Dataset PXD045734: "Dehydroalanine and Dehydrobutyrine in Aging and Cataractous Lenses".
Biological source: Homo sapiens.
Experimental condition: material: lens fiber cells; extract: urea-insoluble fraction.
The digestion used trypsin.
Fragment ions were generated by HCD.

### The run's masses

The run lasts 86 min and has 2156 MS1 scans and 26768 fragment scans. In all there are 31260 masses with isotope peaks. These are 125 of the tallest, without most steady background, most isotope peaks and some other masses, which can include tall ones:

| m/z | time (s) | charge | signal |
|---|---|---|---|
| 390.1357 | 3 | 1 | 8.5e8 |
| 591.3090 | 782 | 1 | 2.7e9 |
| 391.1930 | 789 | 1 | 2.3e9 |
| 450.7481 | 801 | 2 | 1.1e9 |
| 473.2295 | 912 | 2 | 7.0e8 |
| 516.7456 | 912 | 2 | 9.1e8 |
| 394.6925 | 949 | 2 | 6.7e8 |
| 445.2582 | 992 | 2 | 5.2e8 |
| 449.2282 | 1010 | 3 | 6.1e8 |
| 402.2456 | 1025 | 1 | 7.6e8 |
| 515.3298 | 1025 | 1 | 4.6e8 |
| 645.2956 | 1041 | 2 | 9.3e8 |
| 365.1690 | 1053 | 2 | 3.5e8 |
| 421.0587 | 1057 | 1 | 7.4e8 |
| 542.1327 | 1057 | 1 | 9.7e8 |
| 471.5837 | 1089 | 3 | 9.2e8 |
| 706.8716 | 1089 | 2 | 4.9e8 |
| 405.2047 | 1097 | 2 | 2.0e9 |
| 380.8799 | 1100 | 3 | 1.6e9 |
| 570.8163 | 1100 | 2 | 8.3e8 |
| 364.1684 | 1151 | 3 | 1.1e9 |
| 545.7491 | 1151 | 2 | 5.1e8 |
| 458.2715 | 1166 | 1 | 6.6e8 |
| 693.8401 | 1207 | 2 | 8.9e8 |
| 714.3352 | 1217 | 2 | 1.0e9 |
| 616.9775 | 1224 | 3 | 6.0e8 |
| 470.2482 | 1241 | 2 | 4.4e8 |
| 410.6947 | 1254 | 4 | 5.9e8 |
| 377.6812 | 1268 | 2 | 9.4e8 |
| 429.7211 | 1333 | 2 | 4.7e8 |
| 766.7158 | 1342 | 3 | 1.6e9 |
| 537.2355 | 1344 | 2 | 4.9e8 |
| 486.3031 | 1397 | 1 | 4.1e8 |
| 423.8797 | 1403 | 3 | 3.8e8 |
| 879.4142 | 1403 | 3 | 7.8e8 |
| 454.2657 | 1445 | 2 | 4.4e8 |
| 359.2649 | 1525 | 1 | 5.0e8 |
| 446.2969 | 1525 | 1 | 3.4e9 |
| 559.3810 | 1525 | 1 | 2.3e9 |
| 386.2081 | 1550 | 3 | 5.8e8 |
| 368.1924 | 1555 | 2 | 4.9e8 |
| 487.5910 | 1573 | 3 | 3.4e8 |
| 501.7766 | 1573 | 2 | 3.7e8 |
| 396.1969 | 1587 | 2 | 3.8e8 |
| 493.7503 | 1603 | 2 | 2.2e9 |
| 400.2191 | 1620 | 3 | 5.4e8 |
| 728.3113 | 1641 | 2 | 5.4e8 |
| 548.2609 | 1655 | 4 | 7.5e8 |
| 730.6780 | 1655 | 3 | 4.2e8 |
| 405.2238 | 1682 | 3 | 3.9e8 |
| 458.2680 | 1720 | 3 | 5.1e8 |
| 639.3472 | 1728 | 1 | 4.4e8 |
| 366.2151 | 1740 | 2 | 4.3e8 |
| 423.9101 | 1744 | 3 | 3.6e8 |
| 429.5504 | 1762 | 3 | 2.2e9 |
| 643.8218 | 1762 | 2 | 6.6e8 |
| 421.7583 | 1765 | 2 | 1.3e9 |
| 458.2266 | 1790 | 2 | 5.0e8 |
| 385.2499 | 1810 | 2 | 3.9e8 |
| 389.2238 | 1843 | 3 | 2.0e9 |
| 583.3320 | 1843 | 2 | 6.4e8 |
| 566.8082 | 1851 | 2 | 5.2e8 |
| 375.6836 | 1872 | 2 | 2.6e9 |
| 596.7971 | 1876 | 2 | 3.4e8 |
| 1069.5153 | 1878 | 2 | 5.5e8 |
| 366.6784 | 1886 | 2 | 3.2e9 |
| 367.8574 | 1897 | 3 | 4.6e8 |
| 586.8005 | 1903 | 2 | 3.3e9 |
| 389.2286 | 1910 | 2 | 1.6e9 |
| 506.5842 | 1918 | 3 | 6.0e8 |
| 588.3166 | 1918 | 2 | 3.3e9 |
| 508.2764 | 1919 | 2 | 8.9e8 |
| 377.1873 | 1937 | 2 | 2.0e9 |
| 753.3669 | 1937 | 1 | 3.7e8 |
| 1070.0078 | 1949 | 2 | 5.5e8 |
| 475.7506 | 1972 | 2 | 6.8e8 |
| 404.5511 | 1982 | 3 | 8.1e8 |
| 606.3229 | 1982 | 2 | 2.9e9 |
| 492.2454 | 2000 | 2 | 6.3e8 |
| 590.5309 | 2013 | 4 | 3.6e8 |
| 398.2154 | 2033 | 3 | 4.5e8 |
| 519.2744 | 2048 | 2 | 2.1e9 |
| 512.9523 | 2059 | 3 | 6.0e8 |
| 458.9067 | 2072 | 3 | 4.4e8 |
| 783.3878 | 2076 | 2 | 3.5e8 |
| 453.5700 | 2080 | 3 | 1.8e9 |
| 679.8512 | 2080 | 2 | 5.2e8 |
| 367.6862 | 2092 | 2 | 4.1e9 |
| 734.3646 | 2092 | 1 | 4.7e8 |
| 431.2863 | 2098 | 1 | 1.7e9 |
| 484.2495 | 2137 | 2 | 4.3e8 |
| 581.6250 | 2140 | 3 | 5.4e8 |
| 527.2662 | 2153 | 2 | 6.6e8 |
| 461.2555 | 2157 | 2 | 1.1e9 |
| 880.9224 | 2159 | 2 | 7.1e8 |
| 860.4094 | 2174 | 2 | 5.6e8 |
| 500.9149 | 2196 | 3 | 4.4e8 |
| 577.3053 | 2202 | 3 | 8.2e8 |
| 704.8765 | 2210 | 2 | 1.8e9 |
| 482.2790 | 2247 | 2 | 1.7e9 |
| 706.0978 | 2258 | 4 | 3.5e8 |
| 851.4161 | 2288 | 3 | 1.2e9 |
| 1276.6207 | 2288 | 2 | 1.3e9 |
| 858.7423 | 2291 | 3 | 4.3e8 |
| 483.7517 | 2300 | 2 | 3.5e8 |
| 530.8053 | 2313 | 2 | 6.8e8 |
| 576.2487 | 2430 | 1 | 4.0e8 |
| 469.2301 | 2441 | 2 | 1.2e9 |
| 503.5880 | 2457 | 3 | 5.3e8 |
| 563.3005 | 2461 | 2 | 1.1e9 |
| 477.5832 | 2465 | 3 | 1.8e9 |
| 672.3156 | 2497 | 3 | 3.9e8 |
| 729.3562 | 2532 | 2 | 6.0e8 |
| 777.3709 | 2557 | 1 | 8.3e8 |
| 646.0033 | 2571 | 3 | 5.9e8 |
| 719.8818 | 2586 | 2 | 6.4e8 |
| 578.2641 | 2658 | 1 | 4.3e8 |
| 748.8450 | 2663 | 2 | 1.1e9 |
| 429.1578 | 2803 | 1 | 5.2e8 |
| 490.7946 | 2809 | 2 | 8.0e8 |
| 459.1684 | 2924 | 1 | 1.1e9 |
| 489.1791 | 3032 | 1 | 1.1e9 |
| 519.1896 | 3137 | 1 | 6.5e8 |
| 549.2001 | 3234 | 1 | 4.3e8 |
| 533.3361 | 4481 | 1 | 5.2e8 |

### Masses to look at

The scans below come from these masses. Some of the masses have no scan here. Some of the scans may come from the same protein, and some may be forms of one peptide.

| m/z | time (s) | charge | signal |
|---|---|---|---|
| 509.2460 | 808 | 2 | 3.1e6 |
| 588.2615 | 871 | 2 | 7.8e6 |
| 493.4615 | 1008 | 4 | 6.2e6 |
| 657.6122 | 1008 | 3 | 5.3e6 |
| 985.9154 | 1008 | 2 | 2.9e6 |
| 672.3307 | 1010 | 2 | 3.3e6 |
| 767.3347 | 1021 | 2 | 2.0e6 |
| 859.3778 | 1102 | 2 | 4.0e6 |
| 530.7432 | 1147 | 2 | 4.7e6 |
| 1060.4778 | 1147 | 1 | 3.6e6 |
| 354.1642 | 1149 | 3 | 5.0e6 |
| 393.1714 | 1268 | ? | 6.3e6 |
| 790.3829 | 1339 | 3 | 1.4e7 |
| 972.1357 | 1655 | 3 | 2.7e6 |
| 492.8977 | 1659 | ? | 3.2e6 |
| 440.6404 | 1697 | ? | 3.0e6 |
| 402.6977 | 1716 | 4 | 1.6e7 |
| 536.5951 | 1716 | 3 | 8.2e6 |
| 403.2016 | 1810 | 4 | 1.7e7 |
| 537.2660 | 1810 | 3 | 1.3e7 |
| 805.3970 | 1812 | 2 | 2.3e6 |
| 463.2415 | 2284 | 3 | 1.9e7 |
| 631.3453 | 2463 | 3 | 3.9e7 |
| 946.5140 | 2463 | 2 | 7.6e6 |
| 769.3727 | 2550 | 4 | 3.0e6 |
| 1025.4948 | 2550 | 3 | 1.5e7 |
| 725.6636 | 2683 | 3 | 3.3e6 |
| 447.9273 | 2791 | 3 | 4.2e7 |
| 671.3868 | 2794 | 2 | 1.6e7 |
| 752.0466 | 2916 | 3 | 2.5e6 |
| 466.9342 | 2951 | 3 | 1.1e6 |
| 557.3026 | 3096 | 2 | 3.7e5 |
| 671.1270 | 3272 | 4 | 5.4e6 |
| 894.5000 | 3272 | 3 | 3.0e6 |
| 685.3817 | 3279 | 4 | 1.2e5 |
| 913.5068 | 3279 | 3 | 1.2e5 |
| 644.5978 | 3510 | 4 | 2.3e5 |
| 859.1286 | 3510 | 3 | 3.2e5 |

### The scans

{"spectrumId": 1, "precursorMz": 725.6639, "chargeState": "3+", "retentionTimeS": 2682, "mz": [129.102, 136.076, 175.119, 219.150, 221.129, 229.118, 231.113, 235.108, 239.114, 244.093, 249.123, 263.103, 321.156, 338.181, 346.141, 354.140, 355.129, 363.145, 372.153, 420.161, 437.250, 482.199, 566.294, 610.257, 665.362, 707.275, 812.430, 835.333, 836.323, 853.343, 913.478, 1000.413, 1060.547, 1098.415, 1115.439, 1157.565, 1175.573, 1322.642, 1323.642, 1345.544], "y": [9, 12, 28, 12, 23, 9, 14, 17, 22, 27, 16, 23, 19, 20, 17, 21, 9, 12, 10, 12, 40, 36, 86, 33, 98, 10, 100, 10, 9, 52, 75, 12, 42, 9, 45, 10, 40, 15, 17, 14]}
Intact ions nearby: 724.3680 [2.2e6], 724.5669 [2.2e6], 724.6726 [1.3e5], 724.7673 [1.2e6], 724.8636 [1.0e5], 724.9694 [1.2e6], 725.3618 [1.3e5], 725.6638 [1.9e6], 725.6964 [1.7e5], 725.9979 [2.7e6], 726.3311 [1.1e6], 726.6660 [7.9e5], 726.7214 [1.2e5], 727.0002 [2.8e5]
Peak labels:
812.430  y6
665.362  y5
566.294  y4
913.478  y7
853.343  b7
1115.439  b9
1060.547  y8
437.250  y3
1175.573  y9
482.199  b4
610.257  b5
175.119  y1
244.093  int N[Deamidated]Q
221.129  int FT-CO
263.103  int FD
239.114  b2
354.140  b3
338.181  y2
321.156  y2-NH3
235.108  int FD-CO
1323.642  y10 isotope
249.123  int FT
1322.642  y10
1345.544  b11-H2O
231.113  int FT-H2O
363.145  b6²⁺
1000.413  b8
136.076  Y immonium
707.275  b6-H2O
372.153  int N[Deamidated]QQ
1157.565  y9-H2O
835.333  b7-H2O
836.323  b7-NH3
1098.415  b9-NH3
229.118  int VE
Candidates:
#1 HTN[Deamidated]QQDQFDFTFVEVYR: 95%
#2 HTNQ[Deamidated]QDQFDFTFVEVYR: 5%
Source protein: Ceramide kinase (CERK, Q8TCT0)

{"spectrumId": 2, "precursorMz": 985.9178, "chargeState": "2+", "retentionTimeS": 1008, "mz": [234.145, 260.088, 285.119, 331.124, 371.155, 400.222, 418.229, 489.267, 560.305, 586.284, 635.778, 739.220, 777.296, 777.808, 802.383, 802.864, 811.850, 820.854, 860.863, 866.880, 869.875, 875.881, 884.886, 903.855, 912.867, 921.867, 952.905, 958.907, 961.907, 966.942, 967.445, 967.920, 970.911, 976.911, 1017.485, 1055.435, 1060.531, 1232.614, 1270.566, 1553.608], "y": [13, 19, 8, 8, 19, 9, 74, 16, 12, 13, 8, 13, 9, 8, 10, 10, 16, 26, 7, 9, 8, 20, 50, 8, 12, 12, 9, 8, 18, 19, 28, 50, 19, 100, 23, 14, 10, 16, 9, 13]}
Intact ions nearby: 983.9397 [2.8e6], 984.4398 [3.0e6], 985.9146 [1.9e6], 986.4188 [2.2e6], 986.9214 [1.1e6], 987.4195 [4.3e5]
Peak labels:
976.911  prec-H2O²⁺
418.229  y4
884.886  y19²⁺
820.854  y17²⁺
1017.485  y11
875.881  y19-H2O²⁺
260.088  b3
811.850  y17-H2O²⁺
1232.614  y13
489.267  y5
234.145  y2
1553.608  b17
912.867  b20²⁺
560.305  y6
400.222  y4-H2O
331.124  b4
903.855  b20-H2O²⁺
Candidates:
#1 SDGAPASDSKPGSSEAAPSSK with a potassium ion in place of a proton (+37.956 Da) (unlocalised): 90%
Source protein: Brain acid soluble protein 1 (BASP1, P80723)

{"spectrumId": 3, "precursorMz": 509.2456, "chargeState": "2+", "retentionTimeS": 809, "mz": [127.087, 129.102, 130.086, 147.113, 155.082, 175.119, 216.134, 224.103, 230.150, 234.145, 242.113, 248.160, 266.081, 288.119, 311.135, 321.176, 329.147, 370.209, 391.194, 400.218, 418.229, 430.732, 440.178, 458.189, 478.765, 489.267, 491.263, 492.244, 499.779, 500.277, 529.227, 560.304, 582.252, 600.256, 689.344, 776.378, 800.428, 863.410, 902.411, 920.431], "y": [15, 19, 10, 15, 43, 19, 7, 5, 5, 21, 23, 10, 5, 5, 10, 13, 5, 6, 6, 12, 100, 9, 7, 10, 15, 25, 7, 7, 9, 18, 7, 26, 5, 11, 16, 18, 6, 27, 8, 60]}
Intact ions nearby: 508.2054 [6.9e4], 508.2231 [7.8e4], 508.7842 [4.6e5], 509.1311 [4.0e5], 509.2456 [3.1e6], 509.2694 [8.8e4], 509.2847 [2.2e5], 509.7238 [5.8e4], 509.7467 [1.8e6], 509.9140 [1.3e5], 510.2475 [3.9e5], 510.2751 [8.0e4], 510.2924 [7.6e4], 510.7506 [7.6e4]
Relative to scan 2, this peptide measures about 953.34 Da lighter. Recurring here: scan 2's y2, y4, y5 and y6. Shifted by that mass: that scan's b17 to 600.256 (b7 here).
Peak labels:
418.229  y4
920.431  y10
155.082  b2
863.410  y9
560.304  y6
489.267  y5
242.113  b3
234.145  y2
129.102  y1-H2O
776.378  y8
689.344  y7
127.087  a2
147.113  y1
321.176  y3
400.218  y4-H2O
600.256  b7
311.135  b4-H2O
130.086  y1-NH3
458.189  b5
529.227  b6
440.178  b5-H2O
216.134  y2-H2O
329.147  b4
582.252  b7-H2O
288.119  int SEA
224.103  b3-H2O
Candidates:
#1 PGSSEAAPSSK: 99%
Source protein: Brain acid soluble protein 1 (BASP1, P80723)

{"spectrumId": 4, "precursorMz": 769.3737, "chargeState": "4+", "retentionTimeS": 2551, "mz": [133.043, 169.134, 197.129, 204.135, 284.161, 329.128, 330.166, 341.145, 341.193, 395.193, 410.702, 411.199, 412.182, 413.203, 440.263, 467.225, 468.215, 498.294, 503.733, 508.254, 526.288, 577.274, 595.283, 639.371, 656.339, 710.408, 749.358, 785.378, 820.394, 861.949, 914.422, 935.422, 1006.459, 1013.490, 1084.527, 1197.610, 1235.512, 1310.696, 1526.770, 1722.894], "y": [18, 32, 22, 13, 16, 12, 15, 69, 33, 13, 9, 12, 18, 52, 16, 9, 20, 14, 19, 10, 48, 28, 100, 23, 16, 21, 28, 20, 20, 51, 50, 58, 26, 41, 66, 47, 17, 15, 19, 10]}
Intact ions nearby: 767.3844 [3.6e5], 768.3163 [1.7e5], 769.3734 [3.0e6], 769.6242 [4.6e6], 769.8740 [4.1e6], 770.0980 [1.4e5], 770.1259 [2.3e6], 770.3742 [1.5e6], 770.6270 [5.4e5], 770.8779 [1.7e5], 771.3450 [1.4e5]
Peak labels:
595.283  b8
341.145  int PGAD
1084.527  y10
935.422  b12
413.203  int PVSE
861.949  y16²⁺
914.422  y8
526.288  int PVSEI
1197.610  y11
1013.490  y9
341.193  y3
169.134  int VP-CO
577.274  b8-H2O
749.358  b10
1006.459  b13
639.371  int PVSEII
197.129  int VP
785.378  y7
820.394  b11
1526.770  y14
412.182  int PGADA
133.043  C(cam) immonium
1235.512  b15-H2O
440.263  y4
284.161  int SVP
656.339  y6
330.166  int SEI
1310.696  y12
204.135  y2
1722.894  y16
467.225  b6
Candidates:
#1 SPGPGAGAPGADAC[Carbamidomethyl]SVPVSEIIAVEETDVHGK: 75%
#2 PSGPGAGAPGADAC[Carbamidomethyl]SVPVSEIIAVEETDVHGK: 20%
Source protein: Ceramide kinase (CERK, Q8TCT0), if the peptide is right

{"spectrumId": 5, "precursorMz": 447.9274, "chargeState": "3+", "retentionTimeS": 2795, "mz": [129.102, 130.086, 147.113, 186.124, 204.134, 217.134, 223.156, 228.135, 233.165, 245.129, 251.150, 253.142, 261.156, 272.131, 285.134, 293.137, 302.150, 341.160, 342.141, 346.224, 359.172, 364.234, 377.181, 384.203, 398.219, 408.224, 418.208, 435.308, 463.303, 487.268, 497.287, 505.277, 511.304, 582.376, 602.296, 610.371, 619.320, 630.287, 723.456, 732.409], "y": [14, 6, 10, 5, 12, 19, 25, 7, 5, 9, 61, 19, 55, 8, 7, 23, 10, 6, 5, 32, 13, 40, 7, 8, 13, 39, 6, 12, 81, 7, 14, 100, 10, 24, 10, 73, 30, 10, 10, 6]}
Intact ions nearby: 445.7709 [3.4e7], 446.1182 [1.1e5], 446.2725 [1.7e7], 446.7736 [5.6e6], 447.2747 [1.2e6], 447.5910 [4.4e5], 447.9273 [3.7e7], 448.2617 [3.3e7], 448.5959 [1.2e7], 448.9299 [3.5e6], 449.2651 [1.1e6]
Peak labels:
505.277  y5
463.303  b4
610.371  b5
251.150  b2
261.156  y3
364.234  b3
408.224  y4
346.224  b3-H2O
619.320  y6
223.156  a2
582.376  a5
253.142  y5²⁺
217.134  int PF-CO
129.102  y1-H2O
359.172  int NPF
435.308  a4
204.134  y2
147.113  y1
302.150  int PFG
602.296  y6-NH3
723.456  b6
245.129  int PF
228.135  int IN
732.409  y7
130.086  y1-NH3
186.124  y2-H2O
Candidates:
#1 HLLVFINPFGGK: 99%
Source protein: Ceramide kinase (CERK, Q8TCT0)

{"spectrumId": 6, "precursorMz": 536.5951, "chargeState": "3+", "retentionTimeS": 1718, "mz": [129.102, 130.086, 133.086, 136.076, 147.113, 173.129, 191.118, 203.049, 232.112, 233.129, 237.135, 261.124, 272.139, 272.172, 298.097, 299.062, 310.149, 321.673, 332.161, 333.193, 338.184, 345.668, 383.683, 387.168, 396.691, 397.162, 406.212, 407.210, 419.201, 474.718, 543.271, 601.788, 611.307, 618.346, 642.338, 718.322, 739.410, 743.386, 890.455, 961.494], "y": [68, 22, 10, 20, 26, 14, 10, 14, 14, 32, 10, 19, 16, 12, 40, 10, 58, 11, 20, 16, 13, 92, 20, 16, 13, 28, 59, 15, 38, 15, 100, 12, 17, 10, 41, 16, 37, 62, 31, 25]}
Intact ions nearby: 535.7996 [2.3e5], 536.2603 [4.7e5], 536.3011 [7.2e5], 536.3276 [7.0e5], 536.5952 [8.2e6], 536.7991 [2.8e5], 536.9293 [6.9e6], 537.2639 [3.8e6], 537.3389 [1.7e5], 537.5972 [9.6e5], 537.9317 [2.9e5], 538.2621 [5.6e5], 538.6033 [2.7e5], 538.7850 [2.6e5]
Peak labels:
543.271  y4
129.102  y1-H2O
743.386  y6
406.212  y3
642.338  y5
298.097  int HC[Carbamidomethyl]
233.129  int PY-CO
890.455  y7
397.162  int VHC[Carbamidomethyl]
147.113  y1
961.494  y8
130.086  y1-NH3
136.076  Y immonium
332.161  int PYA
261.124  int PY
611.307  y10²⁺
718.322  b6
387.168  b3
272.139  y4²⁺
474.718  b8-H2O²⁺
338.184  int TVH
601.788  b10²⁺
321.673  y5²⁺
237.135  int VH
Candidates:
#1 M[Oxidation]E[Dehydrated]KPYAFTVHC[Carbamidomethyl]VK: 90%
Source protein: Ceramide kinase (CERK, Q8TCT0)

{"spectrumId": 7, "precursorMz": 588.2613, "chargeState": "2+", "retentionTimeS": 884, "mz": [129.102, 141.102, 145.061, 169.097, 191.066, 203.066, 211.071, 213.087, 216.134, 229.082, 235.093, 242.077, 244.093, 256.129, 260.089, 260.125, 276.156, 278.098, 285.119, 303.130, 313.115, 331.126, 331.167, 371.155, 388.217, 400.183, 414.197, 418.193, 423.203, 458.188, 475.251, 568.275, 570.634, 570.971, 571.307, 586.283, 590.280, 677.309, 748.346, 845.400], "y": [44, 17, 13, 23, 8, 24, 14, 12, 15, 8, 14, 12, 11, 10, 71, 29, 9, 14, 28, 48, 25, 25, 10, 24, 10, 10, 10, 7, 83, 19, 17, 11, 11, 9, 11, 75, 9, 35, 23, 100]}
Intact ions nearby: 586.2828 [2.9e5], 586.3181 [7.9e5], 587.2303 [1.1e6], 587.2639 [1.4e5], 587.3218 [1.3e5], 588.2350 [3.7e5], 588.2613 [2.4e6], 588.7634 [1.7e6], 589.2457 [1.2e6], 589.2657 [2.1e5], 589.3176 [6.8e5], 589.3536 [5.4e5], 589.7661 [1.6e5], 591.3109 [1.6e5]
Against scan 2, this peptide measures about 795.31 Da lighter. Recurring here: scan 2's b3 and b4. Moved by the same mass, divided by the ion's charge: scan 2's y17²⁺ to 423.203 (y9²⁺ here).
Peak labels:
845.400  y9
423.203  y9²⁺
586.283  int PASDSK
260.089  b3
303.130  a4
677.309  y7
260.125  y3
331.126  b4
313.115  b4-H2O
203.066  b2
371.155  int PASD
169.097  int AP
748.346  y8
458.188  int PASDS
475.251  y5
141.102  int AP-CO
216.134  int SK
145.061  y2-H2O
242.077  b3-H2O
244.093  int DGA
414.197  y9-H2O²⁺
256.129  int PAS
388.217  y4
590.280  y6
418.193  int SDSK
Candidates:
#1 SDGAPASDSKPGS: 99%
Source protein: Brain acid soluble protein 1 (BASP1, P80723)

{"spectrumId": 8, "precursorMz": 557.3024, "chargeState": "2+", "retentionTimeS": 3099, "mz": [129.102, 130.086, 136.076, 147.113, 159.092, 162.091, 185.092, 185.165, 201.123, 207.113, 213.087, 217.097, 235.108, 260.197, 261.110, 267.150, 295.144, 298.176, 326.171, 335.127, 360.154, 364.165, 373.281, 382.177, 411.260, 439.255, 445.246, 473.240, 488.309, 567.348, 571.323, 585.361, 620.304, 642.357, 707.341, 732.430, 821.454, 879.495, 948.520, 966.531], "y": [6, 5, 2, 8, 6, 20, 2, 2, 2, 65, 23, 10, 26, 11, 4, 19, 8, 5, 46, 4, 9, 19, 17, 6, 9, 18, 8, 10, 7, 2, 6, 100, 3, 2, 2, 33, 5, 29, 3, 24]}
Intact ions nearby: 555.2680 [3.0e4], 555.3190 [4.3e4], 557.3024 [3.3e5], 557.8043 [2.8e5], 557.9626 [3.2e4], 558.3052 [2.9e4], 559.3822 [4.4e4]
Peak labels:
585.361  y5
207.113  a2
326.171  int PDL
732.430  y6
879.495  y7
235.108  b2
966.531  y8
213.087  int PD
267.150  int FF-CO
364.165  b3-H2O
439.255  int PDLL
373.281  y3
260.197  y2
217.097  b2-H2O
473.240  int FPDL
360.154  int FPD
295.144  int FF
147.113  y1
488.309  y4
382.177  b3
129.102  y1-H2O
130.086  y1-NH3
948.520  y8-H2O
567.348  y5-H2O
185.092  int PD-CO
Candidates:
#1 FSFFPDLLK: 99%
Source protein: Clarin-1 (CLRN1, P58418)

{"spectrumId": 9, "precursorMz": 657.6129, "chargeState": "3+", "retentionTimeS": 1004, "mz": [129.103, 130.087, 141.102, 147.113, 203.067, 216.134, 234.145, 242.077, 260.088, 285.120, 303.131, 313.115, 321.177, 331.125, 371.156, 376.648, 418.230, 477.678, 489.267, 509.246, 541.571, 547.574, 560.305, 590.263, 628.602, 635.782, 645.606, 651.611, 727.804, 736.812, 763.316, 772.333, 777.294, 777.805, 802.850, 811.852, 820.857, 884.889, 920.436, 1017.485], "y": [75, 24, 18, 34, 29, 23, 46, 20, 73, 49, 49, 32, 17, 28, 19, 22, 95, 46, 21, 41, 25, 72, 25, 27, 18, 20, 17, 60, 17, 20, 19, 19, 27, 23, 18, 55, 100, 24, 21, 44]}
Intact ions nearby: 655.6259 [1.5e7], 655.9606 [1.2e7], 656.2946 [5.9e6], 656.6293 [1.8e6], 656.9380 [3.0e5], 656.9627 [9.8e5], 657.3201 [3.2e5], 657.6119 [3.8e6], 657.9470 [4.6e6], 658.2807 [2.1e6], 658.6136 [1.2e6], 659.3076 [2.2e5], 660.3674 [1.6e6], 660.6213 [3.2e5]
The same neutral mass as scan 2, in a different charge state and at about the same time. A modification may sit on another residue here, which would move the fragments between the two sites. Recurring here: scan 2's b4, y2, y4, y5, y6, y11, y17²⁺ and y19²⁺.
Peak labels:
820.857  y17²⁺
418.230  y4
129.103  y1-H2O
260.088  b3
651.611  prec-H2O³⁺
811.852  y17-H2O²⁺
303.131  a4
477.678  b10²⁺
234.145  y2
1017.485  y11
509.246  y11²⁺
147.113  y1
313.115  b4-H2O
203.067  b2
331.125  b4
590.263  y19³⁺
560.305  y6
884.889  y19²⁺
130.087  y1-NH3
216.134  y2-H2O
489.267  y5
920.436  y10
242.077  b3-H2O
736.812  y15²⁺
772.333  y16²⁺
628.602  y20³⁺
321.177  y3
727.804  y15-H2O²⁺
Candidates:
#1 SDGAPASDSKPGSSEAAPSSK, carrying a calcium ion in place of two protons (+37.947 Da) at an undetermined site: 90%
Source protein: Brain acid soluble protein 1 (BASP1, P80723)

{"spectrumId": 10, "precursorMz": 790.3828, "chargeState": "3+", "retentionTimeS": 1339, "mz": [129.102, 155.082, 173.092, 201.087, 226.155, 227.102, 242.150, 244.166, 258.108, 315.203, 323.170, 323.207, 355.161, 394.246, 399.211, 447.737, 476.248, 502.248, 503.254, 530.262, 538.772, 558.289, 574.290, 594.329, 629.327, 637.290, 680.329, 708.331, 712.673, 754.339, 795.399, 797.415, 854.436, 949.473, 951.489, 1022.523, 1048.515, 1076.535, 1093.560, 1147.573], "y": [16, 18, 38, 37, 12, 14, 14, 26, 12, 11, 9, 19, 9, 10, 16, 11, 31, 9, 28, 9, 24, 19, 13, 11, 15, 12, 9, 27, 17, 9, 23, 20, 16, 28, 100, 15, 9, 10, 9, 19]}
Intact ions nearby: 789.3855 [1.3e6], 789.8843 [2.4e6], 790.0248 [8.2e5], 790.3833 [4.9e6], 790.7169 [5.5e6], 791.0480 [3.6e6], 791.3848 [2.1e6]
Peak labels:
173.092  a2
201.087  b2
708.331  b15-H2O²⁺
129.102  y1-H2O
Candidates:
#1 AEQHGAPEQAAAGKSHGDLGGSYK isolated at M+3: 35%
#2 none of these: 65%
Source protein: Beta-crystallin B3 (CRYBB3, P26998), if the peptide is right

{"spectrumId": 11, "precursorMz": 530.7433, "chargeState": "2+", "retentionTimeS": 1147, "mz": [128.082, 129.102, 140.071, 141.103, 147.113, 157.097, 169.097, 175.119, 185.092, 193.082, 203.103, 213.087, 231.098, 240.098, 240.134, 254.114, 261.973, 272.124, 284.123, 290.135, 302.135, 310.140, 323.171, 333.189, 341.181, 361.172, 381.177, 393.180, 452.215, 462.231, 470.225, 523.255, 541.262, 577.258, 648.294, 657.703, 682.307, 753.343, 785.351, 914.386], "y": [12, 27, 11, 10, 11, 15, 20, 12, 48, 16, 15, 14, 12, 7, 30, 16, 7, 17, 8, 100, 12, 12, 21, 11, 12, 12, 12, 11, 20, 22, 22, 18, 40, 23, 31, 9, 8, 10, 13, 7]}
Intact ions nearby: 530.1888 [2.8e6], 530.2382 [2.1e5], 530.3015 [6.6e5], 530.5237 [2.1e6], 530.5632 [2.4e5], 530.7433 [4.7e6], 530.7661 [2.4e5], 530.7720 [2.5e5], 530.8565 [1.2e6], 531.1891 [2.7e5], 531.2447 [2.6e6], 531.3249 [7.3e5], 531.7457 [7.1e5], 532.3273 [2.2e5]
Peak labels:
290.135  y3
541.262  int PAATEA
240.134  int PAA
470.225  b5
452.215  b5-H2O
272.124  y3-H2O
193.082  y2
203.103  a2
213.087  b2-H2O
302.135  int ATE
231.098  b2
310.140  b3-H2O
341.181  int TPAA
361.172  y4
381.177  b4-H2O
753.343  b8-H2O
682.307  b7-H2O
284.123  int ATE-H2O
Candidates:
#1 ETPAATEAPSS: 99%
Source protein: Brain acid soluble protein 1 (BASP1, P80723)

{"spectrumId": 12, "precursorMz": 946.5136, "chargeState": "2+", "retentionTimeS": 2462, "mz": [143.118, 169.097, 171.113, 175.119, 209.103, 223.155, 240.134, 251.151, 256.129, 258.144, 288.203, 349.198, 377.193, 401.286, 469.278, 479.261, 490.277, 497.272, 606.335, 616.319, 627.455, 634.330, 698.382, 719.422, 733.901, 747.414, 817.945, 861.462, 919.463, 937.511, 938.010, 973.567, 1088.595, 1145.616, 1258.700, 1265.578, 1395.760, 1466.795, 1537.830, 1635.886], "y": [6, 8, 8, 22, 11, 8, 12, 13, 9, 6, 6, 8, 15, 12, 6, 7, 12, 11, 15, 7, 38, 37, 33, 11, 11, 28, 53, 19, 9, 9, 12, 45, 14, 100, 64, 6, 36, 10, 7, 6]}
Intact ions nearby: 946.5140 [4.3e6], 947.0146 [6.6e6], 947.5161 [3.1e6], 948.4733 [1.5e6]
Peak labels:
1145.616  y11
1258.700  y12
817.945  y16²⁺
973.567  y9
627.455  y5
634.330  b7
1395.760  y13
698.382  y13²⁺
747.414  b8
175.119  y1
861.462  y17²⁺
606.335  a7
377.193  int PAAH
1088.595  y10
251.151  int HL
401.286  y3
240.134  b3-H2O
490.277  int PAAHL
938.010  prec-NH3²⁺
719.422  a8
733.901  y14²⁺
209.103  int AH
497.272  b6
1466.795  y14
256.129  int SPA
919.463  b10
937.511  prec-H2O²⁺
169.097  int PA
171.113  b2
223.155  int HL-CO
616.319  b7-H2O
479.261  b6-H2O
1537.830  y15
258.144  b3
143.118  a2
288.203  y2
1265.578  b14
469.278  a6
Candidates:
#1 GLSPAAHLGDGSSDLILIR: 99%
Source protein: Ceramide kinase (CERK, Q8TCT0)

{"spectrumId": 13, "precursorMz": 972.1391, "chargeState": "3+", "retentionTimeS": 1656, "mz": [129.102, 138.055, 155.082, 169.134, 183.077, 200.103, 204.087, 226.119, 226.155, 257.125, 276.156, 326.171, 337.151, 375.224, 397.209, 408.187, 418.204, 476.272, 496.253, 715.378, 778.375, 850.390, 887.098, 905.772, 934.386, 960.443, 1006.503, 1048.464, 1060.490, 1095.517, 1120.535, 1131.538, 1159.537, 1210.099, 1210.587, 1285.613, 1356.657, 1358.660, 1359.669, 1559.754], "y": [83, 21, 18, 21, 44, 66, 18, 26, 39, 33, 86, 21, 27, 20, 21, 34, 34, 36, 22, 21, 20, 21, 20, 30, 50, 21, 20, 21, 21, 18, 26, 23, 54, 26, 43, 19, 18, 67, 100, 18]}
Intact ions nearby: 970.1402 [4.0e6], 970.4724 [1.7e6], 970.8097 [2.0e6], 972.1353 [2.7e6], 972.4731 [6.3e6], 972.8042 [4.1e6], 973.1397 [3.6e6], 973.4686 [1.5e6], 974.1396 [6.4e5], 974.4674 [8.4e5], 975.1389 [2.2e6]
Peak labels:
1359.669  y13
276.156  y2
200.103  b2
1159.537  b12
934.386  b10
183.077  b2-NH3
226.155  int PK
476.272  y4
408.187  b5-NH3
257.125  b3
905.772  y27³⁺
337.151  b4-NH3
226.119  int GPA
1131.538  a12
496.253  b6
326.171  int PVE
397.209  int PVEA
375.224  y3
778.375  b16²⁺
1006.503  y9
1559.754  y15
155.082  int GP
Candidates:
#1 AQGPAASAEEPKPVEAPAANSDQTVTVKE, carrying a sodium ion in place of a proton (+21.982 Da) at an undetermined site: 40%
#2 none of these: 60%
Source protein: Brain acid soluble protein 1 (BASP1, P80723), if the peptide is right

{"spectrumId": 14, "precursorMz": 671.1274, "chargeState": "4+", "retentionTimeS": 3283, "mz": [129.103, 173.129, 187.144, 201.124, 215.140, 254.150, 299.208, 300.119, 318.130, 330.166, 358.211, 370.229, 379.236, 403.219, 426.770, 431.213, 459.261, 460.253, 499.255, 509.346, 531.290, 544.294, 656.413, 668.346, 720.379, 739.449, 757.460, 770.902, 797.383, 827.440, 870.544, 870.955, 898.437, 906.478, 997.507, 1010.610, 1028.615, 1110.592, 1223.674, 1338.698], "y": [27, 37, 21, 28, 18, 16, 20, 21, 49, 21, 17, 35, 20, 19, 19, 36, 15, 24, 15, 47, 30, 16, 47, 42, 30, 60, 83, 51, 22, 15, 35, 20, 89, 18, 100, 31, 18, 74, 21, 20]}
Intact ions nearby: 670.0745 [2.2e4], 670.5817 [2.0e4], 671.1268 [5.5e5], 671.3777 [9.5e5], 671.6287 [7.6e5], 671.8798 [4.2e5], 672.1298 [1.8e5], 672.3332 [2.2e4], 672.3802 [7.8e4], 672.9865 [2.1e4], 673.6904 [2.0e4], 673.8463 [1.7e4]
Peak labels:
997.507  y9
898.437  y8
757.460  b7
1110.592  y10
739.449  b7-H2O
770.902  y14²⁺
318.130  int TTD
656.413  b6
509.346  b5
668.346  y6
431.213  int ITTD
370.229  b7-H2O²⁺
870.544  b8
1010.610  b10-H2O
531.290  y5
720.379  y13²⁺
201.124  y2-NH3
129.103  y1-H2O
460.253  y4
797.383  y7
300.119  int TTD-H2O
330.166  int TDI
187.144  int TL-CO
1223.674  y11
870.955  y16²⁺
299.208  b3
379.236  b7²⁺
1338.698  y12
426.770  b8-H2O²⁺
403.219  int SITT
1028.615  b10
906.478  y17²⁺
215.140  int TL
358.211  int PLF
827.440  y15²⁺
499.255  y9²⁺
459.261  int PLFT
Candidates:
#1 KVAPLFTLASITTDIIVTEHANQAK: 99%
Source protein: Ceramide kinase (CERK, Q8TCT0)

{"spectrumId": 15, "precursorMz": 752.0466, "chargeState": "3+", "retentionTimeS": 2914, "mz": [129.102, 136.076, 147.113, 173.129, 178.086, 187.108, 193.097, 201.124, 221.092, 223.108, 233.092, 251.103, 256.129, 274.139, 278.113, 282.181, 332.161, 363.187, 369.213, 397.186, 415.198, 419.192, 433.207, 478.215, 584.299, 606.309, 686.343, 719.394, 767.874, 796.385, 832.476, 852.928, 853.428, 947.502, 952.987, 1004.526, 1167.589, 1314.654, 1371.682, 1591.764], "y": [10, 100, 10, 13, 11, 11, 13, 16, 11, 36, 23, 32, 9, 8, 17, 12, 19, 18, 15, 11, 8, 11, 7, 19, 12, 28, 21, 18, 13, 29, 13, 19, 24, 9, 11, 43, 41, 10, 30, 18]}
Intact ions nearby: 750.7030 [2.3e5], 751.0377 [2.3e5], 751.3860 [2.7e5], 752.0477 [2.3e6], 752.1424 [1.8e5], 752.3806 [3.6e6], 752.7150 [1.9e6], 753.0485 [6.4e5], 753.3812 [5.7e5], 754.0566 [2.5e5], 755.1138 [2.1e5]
Peak labels:
136.076  Y immonium
1004.526  y9
1167.589  y10
223.108  a2
251.103  b2
1371.682  y12
796.385  y14²⁺
606.309  y5
853.428  y15²⁺ isotope
233.092  b2-H2O
686.343  y12²⁺
478.215  y4
332.161  b3-H2O
852.928  y15²⁺
719.394  y6
363.187  y3
1591.764  y14
278.113  int GYG
201.124  int SL
193.097  int GY-CO
767.874  y13²⁺
173.129  int SL-CO
832.476  y7
584.299  y10²⁺
187.108  int SV
221.092  int GY
419.192  b4-H2O
952.987  y17²⁺
129.102  y1-H2O
1314.654  y11
147.113  y1
256.129  int SVS-H2O
947.502  y8
274.139  int SVS
Candidates:
#1 YSVSLLGYGFYGDIIKDSEK: 99%
Source protein: Ceramide kinase (CERK, Q8TCT0)

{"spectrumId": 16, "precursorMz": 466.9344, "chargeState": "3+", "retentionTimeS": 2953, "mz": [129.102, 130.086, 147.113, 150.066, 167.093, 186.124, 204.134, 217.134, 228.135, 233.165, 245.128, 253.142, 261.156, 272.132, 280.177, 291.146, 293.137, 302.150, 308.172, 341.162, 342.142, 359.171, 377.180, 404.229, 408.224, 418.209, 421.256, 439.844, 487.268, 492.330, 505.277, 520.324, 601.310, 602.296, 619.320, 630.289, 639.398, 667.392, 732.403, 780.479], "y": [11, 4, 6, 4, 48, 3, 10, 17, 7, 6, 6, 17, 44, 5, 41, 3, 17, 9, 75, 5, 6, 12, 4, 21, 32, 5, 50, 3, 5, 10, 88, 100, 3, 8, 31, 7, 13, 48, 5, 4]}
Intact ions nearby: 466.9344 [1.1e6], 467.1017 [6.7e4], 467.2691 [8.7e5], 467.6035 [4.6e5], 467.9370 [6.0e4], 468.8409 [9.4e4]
Against scan 5, this peptide measures about 57.02 Da heavier. The peaks in common include that scan's y1, y2, y3, y4, y5, y5²⁺, y6 and y7. Shifted by that mass: that scan's b2 to 308.172, b3 to 421.256, b4 to 520.324, b5 to 667.392, b6 to 780.479.
Peak labels:
520.324  b4
505.277  y5
308.172  b2
421.256  b3
667.392  b5
167.093  a1
261.156  y3
280.177  a2
408.224  y4
619.320  y6
253.142  y5²⁺
217.134  int PF-CO
639.398  a5
359.171  int NPF
129.102  y1-H2O
204.134  y2
492.330  a4
302.150  int PFG
602.296  y6-NH3
228.135  int IN
245.128  int PF
147.113  y1
732.403  y7
130.086  y1-NH3
780.479  b6
186.124  y2-H2O
Candidates:
#1 [Carbamidomethyl]-HLLVFINPFGGK: 65%
#2 H[Carbamidomethyl]LLVFINPFGGK: 5%
#3 none of these: 30%
Source protein: Ceramide kinase (CERK, Q8TCT0), if the peptide is right

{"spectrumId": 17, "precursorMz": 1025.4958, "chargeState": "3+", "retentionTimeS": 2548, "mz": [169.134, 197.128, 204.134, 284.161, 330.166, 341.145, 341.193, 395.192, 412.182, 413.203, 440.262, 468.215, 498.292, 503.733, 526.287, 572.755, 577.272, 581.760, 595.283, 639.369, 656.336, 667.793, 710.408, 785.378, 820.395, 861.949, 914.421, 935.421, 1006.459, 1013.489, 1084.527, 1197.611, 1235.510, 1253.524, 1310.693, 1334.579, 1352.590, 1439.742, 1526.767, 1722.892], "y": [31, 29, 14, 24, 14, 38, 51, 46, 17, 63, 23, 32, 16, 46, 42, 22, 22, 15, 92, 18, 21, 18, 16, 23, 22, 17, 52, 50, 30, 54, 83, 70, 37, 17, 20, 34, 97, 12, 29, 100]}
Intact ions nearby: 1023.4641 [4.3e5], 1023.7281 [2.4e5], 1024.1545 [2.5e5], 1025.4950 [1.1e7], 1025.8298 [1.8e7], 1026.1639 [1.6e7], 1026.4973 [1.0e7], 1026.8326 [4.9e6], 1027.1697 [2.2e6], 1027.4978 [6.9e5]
Peak labels:
1722.892  y16
1352.590  b16
595.283  b8
1084.527  y10
1197.611  y11
413.203  int PVSE
1013.489  y9
914.421  y8
341.193  y3
935.421  b12
526.287  int PVSEI
341.145  int PGAD
1235.510  b15-H2O
1334.579  b16-H2O
169.134  int VP-CO
1006.459  b13
1526.767  y14
197.128  int VP
284.161  int SVP
785.378  y7
440.262  y4
577.272  b8-H2O
820.395  b11
656.336  y6
1310.693  y12
639.369  int PVSEII
1253.524  b15
412.182  int PGADA
861.949  y16²⁺
330.166  int SEI
204.134  y2
1439.742  y13
Candidates:
#1 SPGPGAGAPGADAC[Carbamidomethyl]SVPVSEIIAVEETDVHGK: 80%
#2 PSGPGAGAPGADAC[Carbamidomethyl]SVPVSEIIAVEETDVHGK: 20%
Source protein: Ceramide kinase (CERK, Q8TCT0), if the peptide is right

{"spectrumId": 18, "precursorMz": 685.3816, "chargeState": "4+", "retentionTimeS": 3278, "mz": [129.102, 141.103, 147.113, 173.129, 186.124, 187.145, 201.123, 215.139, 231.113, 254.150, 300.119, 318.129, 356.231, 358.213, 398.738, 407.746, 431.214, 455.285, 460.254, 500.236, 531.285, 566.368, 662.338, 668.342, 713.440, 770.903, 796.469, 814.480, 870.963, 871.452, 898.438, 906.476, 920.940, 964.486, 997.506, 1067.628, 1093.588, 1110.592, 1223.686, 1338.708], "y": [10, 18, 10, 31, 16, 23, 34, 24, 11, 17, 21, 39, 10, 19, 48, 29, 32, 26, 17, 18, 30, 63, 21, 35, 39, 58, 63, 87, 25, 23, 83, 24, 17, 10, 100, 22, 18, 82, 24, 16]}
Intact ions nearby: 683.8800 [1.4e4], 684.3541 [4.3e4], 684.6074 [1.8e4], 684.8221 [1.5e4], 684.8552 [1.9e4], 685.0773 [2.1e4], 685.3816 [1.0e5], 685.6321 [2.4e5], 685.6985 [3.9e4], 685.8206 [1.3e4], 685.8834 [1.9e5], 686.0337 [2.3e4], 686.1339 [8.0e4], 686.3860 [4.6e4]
Relative to scan 14, the neutral mass is about 57.02 Da heavier. The peaks in common include scan 14's y8, y9, y10, y11, y12, y14²⁺, y16²⁺ and y17²⁺. Shifted by that mass, divided by the ion's charge: scan 14's b3 to 356.231, b5 to 566.368, b6 to 713.440, b7 to 814.480, b7²⁺ to 407.746.
Peak labels:
997.506  y9
814.480  b7
898.438  y8
1110.592  y10
566.368  b5
796.469  b7-H2O
770.903  y14²⁺
398.738  b7-H2O²⁺
713.440  b6
318.129  int TTD
668.342  y6
201.123  y2-NH3
431.214  int ITTD
531.285  y5
407.746  b7²⁺
455.285  b8-H2O²⁺
870.963  y16²⁺
215.139  int TL
906.476  y17²⁺
1223.686  y11
187.145  int TL-CO
1067.628  b10-H2O
300.119  int TTD-H2O
358.213  int PLF
460.254  y4
1338.708  y12
186.124  b1
129.102  y1-H2O
147.113  y1
356.231  b3
Candidates:
#1 [Carbamidomethyl]-KVAPLFTLASITTDIIVTEHANQAK: 85%
#2 none of these: 15%
Source protein: Ceramide kinase (CERK, Q8TCT0)

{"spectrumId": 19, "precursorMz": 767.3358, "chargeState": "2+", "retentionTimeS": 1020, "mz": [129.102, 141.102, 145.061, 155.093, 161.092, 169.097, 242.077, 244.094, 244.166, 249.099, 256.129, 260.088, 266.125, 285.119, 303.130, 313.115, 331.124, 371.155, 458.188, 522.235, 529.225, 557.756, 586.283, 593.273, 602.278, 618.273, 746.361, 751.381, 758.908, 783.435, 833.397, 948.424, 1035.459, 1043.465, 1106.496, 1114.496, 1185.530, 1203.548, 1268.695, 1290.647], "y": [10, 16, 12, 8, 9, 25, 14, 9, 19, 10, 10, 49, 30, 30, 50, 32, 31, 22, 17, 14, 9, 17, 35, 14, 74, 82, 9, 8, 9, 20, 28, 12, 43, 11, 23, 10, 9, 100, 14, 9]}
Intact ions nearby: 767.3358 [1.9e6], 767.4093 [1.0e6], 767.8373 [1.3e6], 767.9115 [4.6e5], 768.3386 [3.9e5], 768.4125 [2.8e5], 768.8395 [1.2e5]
Compared with scan 7, this peptide measures about 358.15 Da heavier. Recurring here: that scan's b3 and b4. Moved by the same mass: scan 7's y3 to 618.273 (y7 here), y4 to 746.361 (y8 here), y5 to 833.397 (y9 here), y6 to 948.424 (y10 here), y7 to 1035.459 (y11 here).
Peak labels:
1203.548  y13
618.273  y7
602.278  y13²⁺
303.130  a4
260.088  b3
1035.459  y11
586.283  int PASDSK
313.115  b4-H2O
331.124  b4
833.397  y9
169.097  int AP
1106.496  y12
371.155  int PASD
458.188  int PASDS
141.102  int AP-CO
593.273  y13-H2O²⁺
242.077  b3-H2O
145.061  int GS
948.424  y10
256.129  int PAS
244.094  int DGA
746.361  y8
529.225  int PGSSEA
161.092  y2
1185.530  y13-H2O
Candidates:
#1 SDGAPASDSKPGSSEAA: 99%
Source protein: Brain acid soluble protein 1 (BASP1, P80723)

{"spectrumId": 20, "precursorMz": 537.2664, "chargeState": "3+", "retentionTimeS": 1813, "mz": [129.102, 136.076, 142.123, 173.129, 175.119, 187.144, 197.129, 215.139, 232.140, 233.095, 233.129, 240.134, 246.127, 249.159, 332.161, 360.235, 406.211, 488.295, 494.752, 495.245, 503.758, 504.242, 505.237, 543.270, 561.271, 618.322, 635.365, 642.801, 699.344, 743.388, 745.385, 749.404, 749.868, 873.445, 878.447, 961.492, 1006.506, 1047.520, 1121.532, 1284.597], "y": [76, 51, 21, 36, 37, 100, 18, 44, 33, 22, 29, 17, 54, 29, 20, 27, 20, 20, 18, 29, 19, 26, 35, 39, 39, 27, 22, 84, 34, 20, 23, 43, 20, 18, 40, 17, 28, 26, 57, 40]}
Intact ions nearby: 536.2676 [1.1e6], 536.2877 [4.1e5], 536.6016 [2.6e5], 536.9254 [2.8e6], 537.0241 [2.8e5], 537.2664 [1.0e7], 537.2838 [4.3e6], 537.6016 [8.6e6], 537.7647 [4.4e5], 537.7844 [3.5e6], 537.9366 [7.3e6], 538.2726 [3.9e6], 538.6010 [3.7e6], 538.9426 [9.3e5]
Relative to scan 6, this peptide measures about 2.01 Da heavier. Recurring here: that scan's y3, y4, y6 and y8.
Peak labels:
129.102  y1-H2O
136.076  Y immonium
543.270  y4
233.095  a2
743.388  y6
406.211  y3
873.445  y7-NH3
961.492  y8
Candidates:
#1 MEKPYAFTVHC[Carbamidomethyl]VK: 90%
Source protein: Ceramide kinase (CERK, Q8TCT0)
Likely also present: ITIYDQENFQGKR [z=3] - y1 175.119, b2 215.139, y3 360.235, y4 488.295, y5 635.365, y6 749.404, y7 878.447, y8 1006.506, y9 1121.532, y10 1284.597

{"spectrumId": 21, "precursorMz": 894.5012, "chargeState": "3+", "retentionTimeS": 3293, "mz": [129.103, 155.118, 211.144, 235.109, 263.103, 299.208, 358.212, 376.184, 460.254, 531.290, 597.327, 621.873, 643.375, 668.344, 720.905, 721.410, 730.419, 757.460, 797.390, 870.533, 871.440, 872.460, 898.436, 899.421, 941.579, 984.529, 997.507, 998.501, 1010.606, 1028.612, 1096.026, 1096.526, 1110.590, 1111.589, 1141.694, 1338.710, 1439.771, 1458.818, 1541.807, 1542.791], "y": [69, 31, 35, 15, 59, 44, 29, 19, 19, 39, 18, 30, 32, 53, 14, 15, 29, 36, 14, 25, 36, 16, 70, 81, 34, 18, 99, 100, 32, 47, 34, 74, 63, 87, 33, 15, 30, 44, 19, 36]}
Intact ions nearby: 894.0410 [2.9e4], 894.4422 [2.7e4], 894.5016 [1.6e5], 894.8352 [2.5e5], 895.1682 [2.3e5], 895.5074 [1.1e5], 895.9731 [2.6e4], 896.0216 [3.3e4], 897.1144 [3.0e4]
Same neutral mass as scan 14, in a different charge state and at about the same time. Shared peaks include scan 14's y4, y5, y6, y7, y8, y9, y10 and y12.
Peak labels:
997.507  y9
898.436  y8
129.103  y1-H2O
1110.590  y10
668.344  y6
1028.612  b10
299.208  b3
1458.818  b14
531.290  y5
757.460  b7
211.144  b2-NH3
941.579  b9
1141.694  b11
1010.606  b10-H2O
621.873  b12²⁺
1439.771  y13
358.212  int PLF
870.533  b8
460.254  y4
1338.710  y12
721.410  b14-NH3²⁺
797.390  y7
720.905  b14-H2O²⁺
Candidates:
#1 KVAPLFTLASITTDIIVTEHANQAK: 99%
Source protein: Ceramide kinase (CERK, Q8TCT0)

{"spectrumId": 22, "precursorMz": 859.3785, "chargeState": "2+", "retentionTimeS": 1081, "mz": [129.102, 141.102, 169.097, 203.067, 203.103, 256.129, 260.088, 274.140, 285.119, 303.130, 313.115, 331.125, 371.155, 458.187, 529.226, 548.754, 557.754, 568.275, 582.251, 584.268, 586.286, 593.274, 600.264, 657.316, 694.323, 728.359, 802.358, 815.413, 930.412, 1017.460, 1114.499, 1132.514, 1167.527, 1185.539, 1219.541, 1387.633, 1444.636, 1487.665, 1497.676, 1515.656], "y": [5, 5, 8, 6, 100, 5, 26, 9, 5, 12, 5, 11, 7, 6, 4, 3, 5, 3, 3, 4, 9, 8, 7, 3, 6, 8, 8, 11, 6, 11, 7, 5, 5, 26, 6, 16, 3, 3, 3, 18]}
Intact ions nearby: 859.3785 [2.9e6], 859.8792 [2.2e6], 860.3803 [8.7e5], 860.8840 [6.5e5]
Compared with scan 19, the neutral mass is about 184.09 Da heavier. The peaks in common include scan 19's b3 and b4. Moved by the same mass, divided by the ion's charge: that scan's y7 to 802.358 (y9 here), y10 to 1132.514 (y12 here), y11 to 1219.541 (y13 here), y13 to 1387.633 (y15 here), y13²⁺ to 694.323 (y15²⁺ here).
Peak labels:
203.103  y2
260.088  b3
1515.656  b17
1387.633  y15
303.130  a4
331.125  b4
274.140  y3
586.286  int PASDSK
169.097  int AP
802.358  y9
1114.499  y12-H2O
371.155  int PASD
203.067  b2
694.323  y15²⁺
1219.541  y13
458.187  int PASDS
256.129  y3-H2O
1132.514  y12
313.115  b4-H2O
141.102  int AP-CO
557.754  y12-H2O²⁺
529.226  int PGSSEA
1497.676  y17-H2O
1487.665  a17
Candidates:
#1 SDGAPASDSKPGSSEAAPS: 90%
Source protein: Brain acid soluble protein 1 (BASP1, P80723)

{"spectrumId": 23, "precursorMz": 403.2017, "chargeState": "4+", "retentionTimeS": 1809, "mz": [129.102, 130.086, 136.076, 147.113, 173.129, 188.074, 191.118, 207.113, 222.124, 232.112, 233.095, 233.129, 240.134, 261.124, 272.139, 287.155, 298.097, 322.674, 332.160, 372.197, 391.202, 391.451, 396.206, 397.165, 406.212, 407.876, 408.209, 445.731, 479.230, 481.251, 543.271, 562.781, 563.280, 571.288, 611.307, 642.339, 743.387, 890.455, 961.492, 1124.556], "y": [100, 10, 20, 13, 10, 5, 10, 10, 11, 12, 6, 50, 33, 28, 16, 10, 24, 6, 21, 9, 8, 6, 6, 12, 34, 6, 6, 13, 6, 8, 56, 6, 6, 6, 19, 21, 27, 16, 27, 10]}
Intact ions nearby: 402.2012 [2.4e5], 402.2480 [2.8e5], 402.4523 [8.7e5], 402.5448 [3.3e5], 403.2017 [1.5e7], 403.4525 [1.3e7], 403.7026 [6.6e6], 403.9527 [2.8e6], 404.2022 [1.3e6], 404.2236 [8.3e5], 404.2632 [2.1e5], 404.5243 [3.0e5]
Same neutral mass as scan 20, in a different charge state and at about the same time. The peaks in common include scan 20's y3, y4, y6 and y8.
Peak labels:
129.102  y1-H2O
543.271  y4
233.129  int PY-CO
406.212  y3
261.124  int PY
743.387  y6
961.492  y8
298.097  int HC[Carbamidomethyl]
332.160  int PYA
642.339  y5
136.076  Y immonium
611.307  y10²⁺
890.455  y7
272.139  y4²⁺
445.731  y7²⁺
147.113  y1
397.165  int VHC[Carbamidomethyl]
130.086  y1-NH3
1124.556  y9
372.197  y6²⁺
481.251  y8²⁺
408.209  y10³⁺ isotope
407.876  y10³⁺
233.095  a2
563.280  y9²⁺ isotope
479.230  int PYAF
562.781  y9²⁺
Candidates:
#1 MEKPYAFTVHC[Carbamidomethyl]VK: 99%
Source protein: Ceramide kinase (CERK, Q8TCT0)

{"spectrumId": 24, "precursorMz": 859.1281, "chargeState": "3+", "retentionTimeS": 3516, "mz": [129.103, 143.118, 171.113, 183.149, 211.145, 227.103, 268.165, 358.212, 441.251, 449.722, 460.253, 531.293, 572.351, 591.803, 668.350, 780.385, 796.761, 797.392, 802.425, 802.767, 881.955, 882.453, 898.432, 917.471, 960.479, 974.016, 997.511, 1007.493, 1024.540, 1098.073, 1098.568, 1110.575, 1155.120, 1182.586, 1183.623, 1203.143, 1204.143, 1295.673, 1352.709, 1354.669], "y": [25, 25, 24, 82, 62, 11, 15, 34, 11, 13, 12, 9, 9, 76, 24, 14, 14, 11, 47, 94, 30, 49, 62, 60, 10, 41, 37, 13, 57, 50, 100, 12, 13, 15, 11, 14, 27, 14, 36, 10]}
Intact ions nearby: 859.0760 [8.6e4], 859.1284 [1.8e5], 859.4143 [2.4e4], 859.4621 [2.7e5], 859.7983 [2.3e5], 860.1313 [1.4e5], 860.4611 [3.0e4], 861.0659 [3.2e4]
Relative to scan 14, this peptide measures about 106.12 Da lighter. Recurring here: scan 14's y4, y5, y6, y7, y8 and y9.
Peak labels:
1098.568  y20²⁺ isotope
183.149  int PL-CO
211.145  int PL
898.432  y8
917.471  y17²⁺
1024.540  y19²⁺
1098.073  y20²⁺
882.453  y16²⁺ isotope
802.425  y22³⁺
974.016  y18²⁺
997.511  y9
1352.709  b13
358.212  int PLF
881.955  y16²⁺
143.118  a2
129.103  y1-H2O
668.350  y6
171.113  b2
268.165  b3
1203.143  y22²⁺
449.722  y8²⁺
460.253  y4
797.392  y7
531.293  y5
Candidates:
#1 VAPLFTLASITTDIIVTEHANQAK and a sodium ion in place of a proton (+21.982 Da), position not fixed by the fragments: 90%
Source protein: Ceramide kinase (CERK, Q8TCT0)

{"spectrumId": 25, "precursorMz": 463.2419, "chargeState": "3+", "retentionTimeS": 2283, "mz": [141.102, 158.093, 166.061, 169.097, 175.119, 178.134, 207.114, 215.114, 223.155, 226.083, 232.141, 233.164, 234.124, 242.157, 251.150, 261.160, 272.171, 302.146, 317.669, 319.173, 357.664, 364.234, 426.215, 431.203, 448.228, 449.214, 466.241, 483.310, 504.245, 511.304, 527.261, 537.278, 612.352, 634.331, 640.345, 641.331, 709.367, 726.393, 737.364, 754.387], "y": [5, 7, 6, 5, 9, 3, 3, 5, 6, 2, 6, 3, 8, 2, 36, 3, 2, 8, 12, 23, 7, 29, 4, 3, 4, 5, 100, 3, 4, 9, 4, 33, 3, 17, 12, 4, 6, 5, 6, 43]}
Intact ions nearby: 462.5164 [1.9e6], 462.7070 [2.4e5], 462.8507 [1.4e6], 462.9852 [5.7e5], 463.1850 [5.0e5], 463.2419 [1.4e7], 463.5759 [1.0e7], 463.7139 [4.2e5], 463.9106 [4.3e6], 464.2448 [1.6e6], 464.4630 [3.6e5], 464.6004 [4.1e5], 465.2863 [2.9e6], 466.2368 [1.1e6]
Peak labels:
466.241  y4
754.387  b6
251.150  b2
537.278  y5
364.234  b3
319.173  y3
634.331  y6
317.669  y6²⁺
640.345  b5
175.119  y1
511.304  b4
302.146  y3-NH3
158.093  y1-NH3
223.155  a2
737.364  b6-NH3
232.141  y2
141.102  int PA-CO
449.214  y4-NH3
215.114  y2-NH3
726.393  a6
169.097  int PA
448.228  y4-H2O
527.261  int HLFE
504.245  int LFEN
233.164  int LF-CO
261.160  int LF
483.310  a4
612.352  a5
Candidates:
#1 LHLFENPAFSGR: 99%
Source protein: Beta-crystallin B3 (CRYBB3, P26998)

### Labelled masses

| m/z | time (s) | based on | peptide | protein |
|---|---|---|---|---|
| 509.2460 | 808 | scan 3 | PGSSEAAPSSK | BASP1 |
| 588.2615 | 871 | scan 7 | SDGAPASDSKPGS | BASP1 |
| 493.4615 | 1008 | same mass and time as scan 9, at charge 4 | SDGAPASDSKPGSSEAAPSSK and a calcium ion in place of two protons (+37.947 Da), position not fixed by the fragments | BASP1 |
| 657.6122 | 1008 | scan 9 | SDGAPASDSKPGSSEAAPSSK with a calcium ion in place of two protons (+37.947 Da); the site is not settled | BASP1 |
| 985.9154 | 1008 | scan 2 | SDGAPASDSKPGSSEAAPSSK plus a potassium ion in place of a proton (+37.956 Da), site not determined | BASP1 |
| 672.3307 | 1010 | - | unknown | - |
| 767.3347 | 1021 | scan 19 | SDGAPASDSKPGSSEAA | BASP1 |
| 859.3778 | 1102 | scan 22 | SDGAPASDSKPGSSEAAPS | BASP1 |
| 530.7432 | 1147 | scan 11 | ETPAATEAPSS | BASP1 |
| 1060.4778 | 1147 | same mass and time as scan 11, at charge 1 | ETPAATEAPSS | BASP1 |
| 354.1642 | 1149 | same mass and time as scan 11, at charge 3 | ETPAATEAPSS | BASP1 |
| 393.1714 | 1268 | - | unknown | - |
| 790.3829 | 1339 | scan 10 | AEQHGAPEQAAAGKSHGDLGGSYK isolated at M+3 (only a guess) | CRYBB3, if the peptide is right |
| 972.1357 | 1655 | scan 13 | AQGPAASAEEPKPVEAPAANSDQTVTVKE and a sodium ion in place of a proton (+21.982 Da), position not fixed by the fragments (only a guess) | BASP1, if the peptide is right |
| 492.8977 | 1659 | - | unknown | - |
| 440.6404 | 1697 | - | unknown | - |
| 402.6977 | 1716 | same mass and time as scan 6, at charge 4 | M[Oxidation]E[Dehydrated]KPYAFTVHC[Carbamidomethyl]VK | CERK |
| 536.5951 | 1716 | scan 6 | M[Oxidation]E[Dehydrated]KPYAFTVHC[Carbamidomethyl]VK | CERK |
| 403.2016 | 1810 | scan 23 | MEKPYAFTVHC[Carbamidomethyl]VK | CERK |
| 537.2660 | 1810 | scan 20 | MEKPYAFTVHC[Carbamidomethyl]VK | CERK |
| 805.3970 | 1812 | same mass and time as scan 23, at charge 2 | MEKPYAFTVHC[Carbamidomethyl]VK | CERK |
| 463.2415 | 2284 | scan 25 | LHLFENPAFSGR | CRYBB3 |
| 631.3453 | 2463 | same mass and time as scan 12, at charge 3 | GLSPAAHLGDGSSDLILIR | CERK |
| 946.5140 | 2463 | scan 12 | GLSPAAHLGDGSSDLILIR | CERK |
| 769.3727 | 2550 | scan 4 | SPGPGAGAPGADAC[Carbamidomethyl]SVPVSEIIAVEETDVHGK (uncertain) | CERK, if the peptide is right |
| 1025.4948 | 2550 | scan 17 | SPGPGAGAPGADAC[Carbamidomethyl]SVPVSEIIAVEETDVHGK (uncertain) | CERK, if the peptide is right |
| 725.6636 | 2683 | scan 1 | HTN[Deamidated]QQDQFDFTFVEVYR (site uncertain) | CERK |
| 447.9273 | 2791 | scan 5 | HLLVFINPFGGK | CERK |
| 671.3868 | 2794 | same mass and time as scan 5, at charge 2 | HLLVFINPFGGK | CERK |
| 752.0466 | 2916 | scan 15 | YSVSLLGYGFYGDIIKDSEK | CERK |
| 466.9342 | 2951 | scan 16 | [Carbamidomethyl]-HLLVFINPFGGK (uncertain) | CERK, if the peptide is right |
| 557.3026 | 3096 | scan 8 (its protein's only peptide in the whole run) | FSFFPDLLK | CLRN1 (rests on one peptide) |
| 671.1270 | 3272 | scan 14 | KVAPLFTLASITTDIIVTEHANQAK | CERK |
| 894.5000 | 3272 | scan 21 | KVAPLFTLASITTDIIVTEHANQAK | CERK |
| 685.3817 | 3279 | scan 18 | [Carbamidomethyl]-KVAPLFTLASITTDIIVTEHANQAK | CERK |
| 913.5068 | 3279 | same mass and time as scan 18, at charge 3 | [Carbamidomethyl]-KVAPLFTLASITTDIIVTEHANQAK | CERK |
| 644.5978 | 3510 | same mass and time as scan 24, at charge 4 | VAPLFTLASITTDIIVTEHANQAK with a sodium ion in place of a proton (+21.982 Da) (unlocalised) | CERK |
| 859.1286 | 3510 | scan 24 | VAPLFTLASITTDIIVTEHANQAK with a sodium ion in place of a proton (+21.982 Da); the site is not settled | CERK |

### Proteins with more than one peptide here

- Scans 1, 5, 6, 12, 14, 15, 18, 20, 21, 23 and 24: 7 peptides of Ceramide kinase (CERK, Q8TCT0). These scans cover residues 78-90, 132-143, 153-177, 283-302, 406-424 and 438-454 of its 537 residues. Scans 4, 16 and 17 may belong here too.
- Scans 2, 3, 7, 9, 11, 19 and 22: 6 peptides of Brain acid soluble protein 1 (BASP1, P80723). These scans cover residues 164-195 of its 227 residues. Scan 13 may belong here too.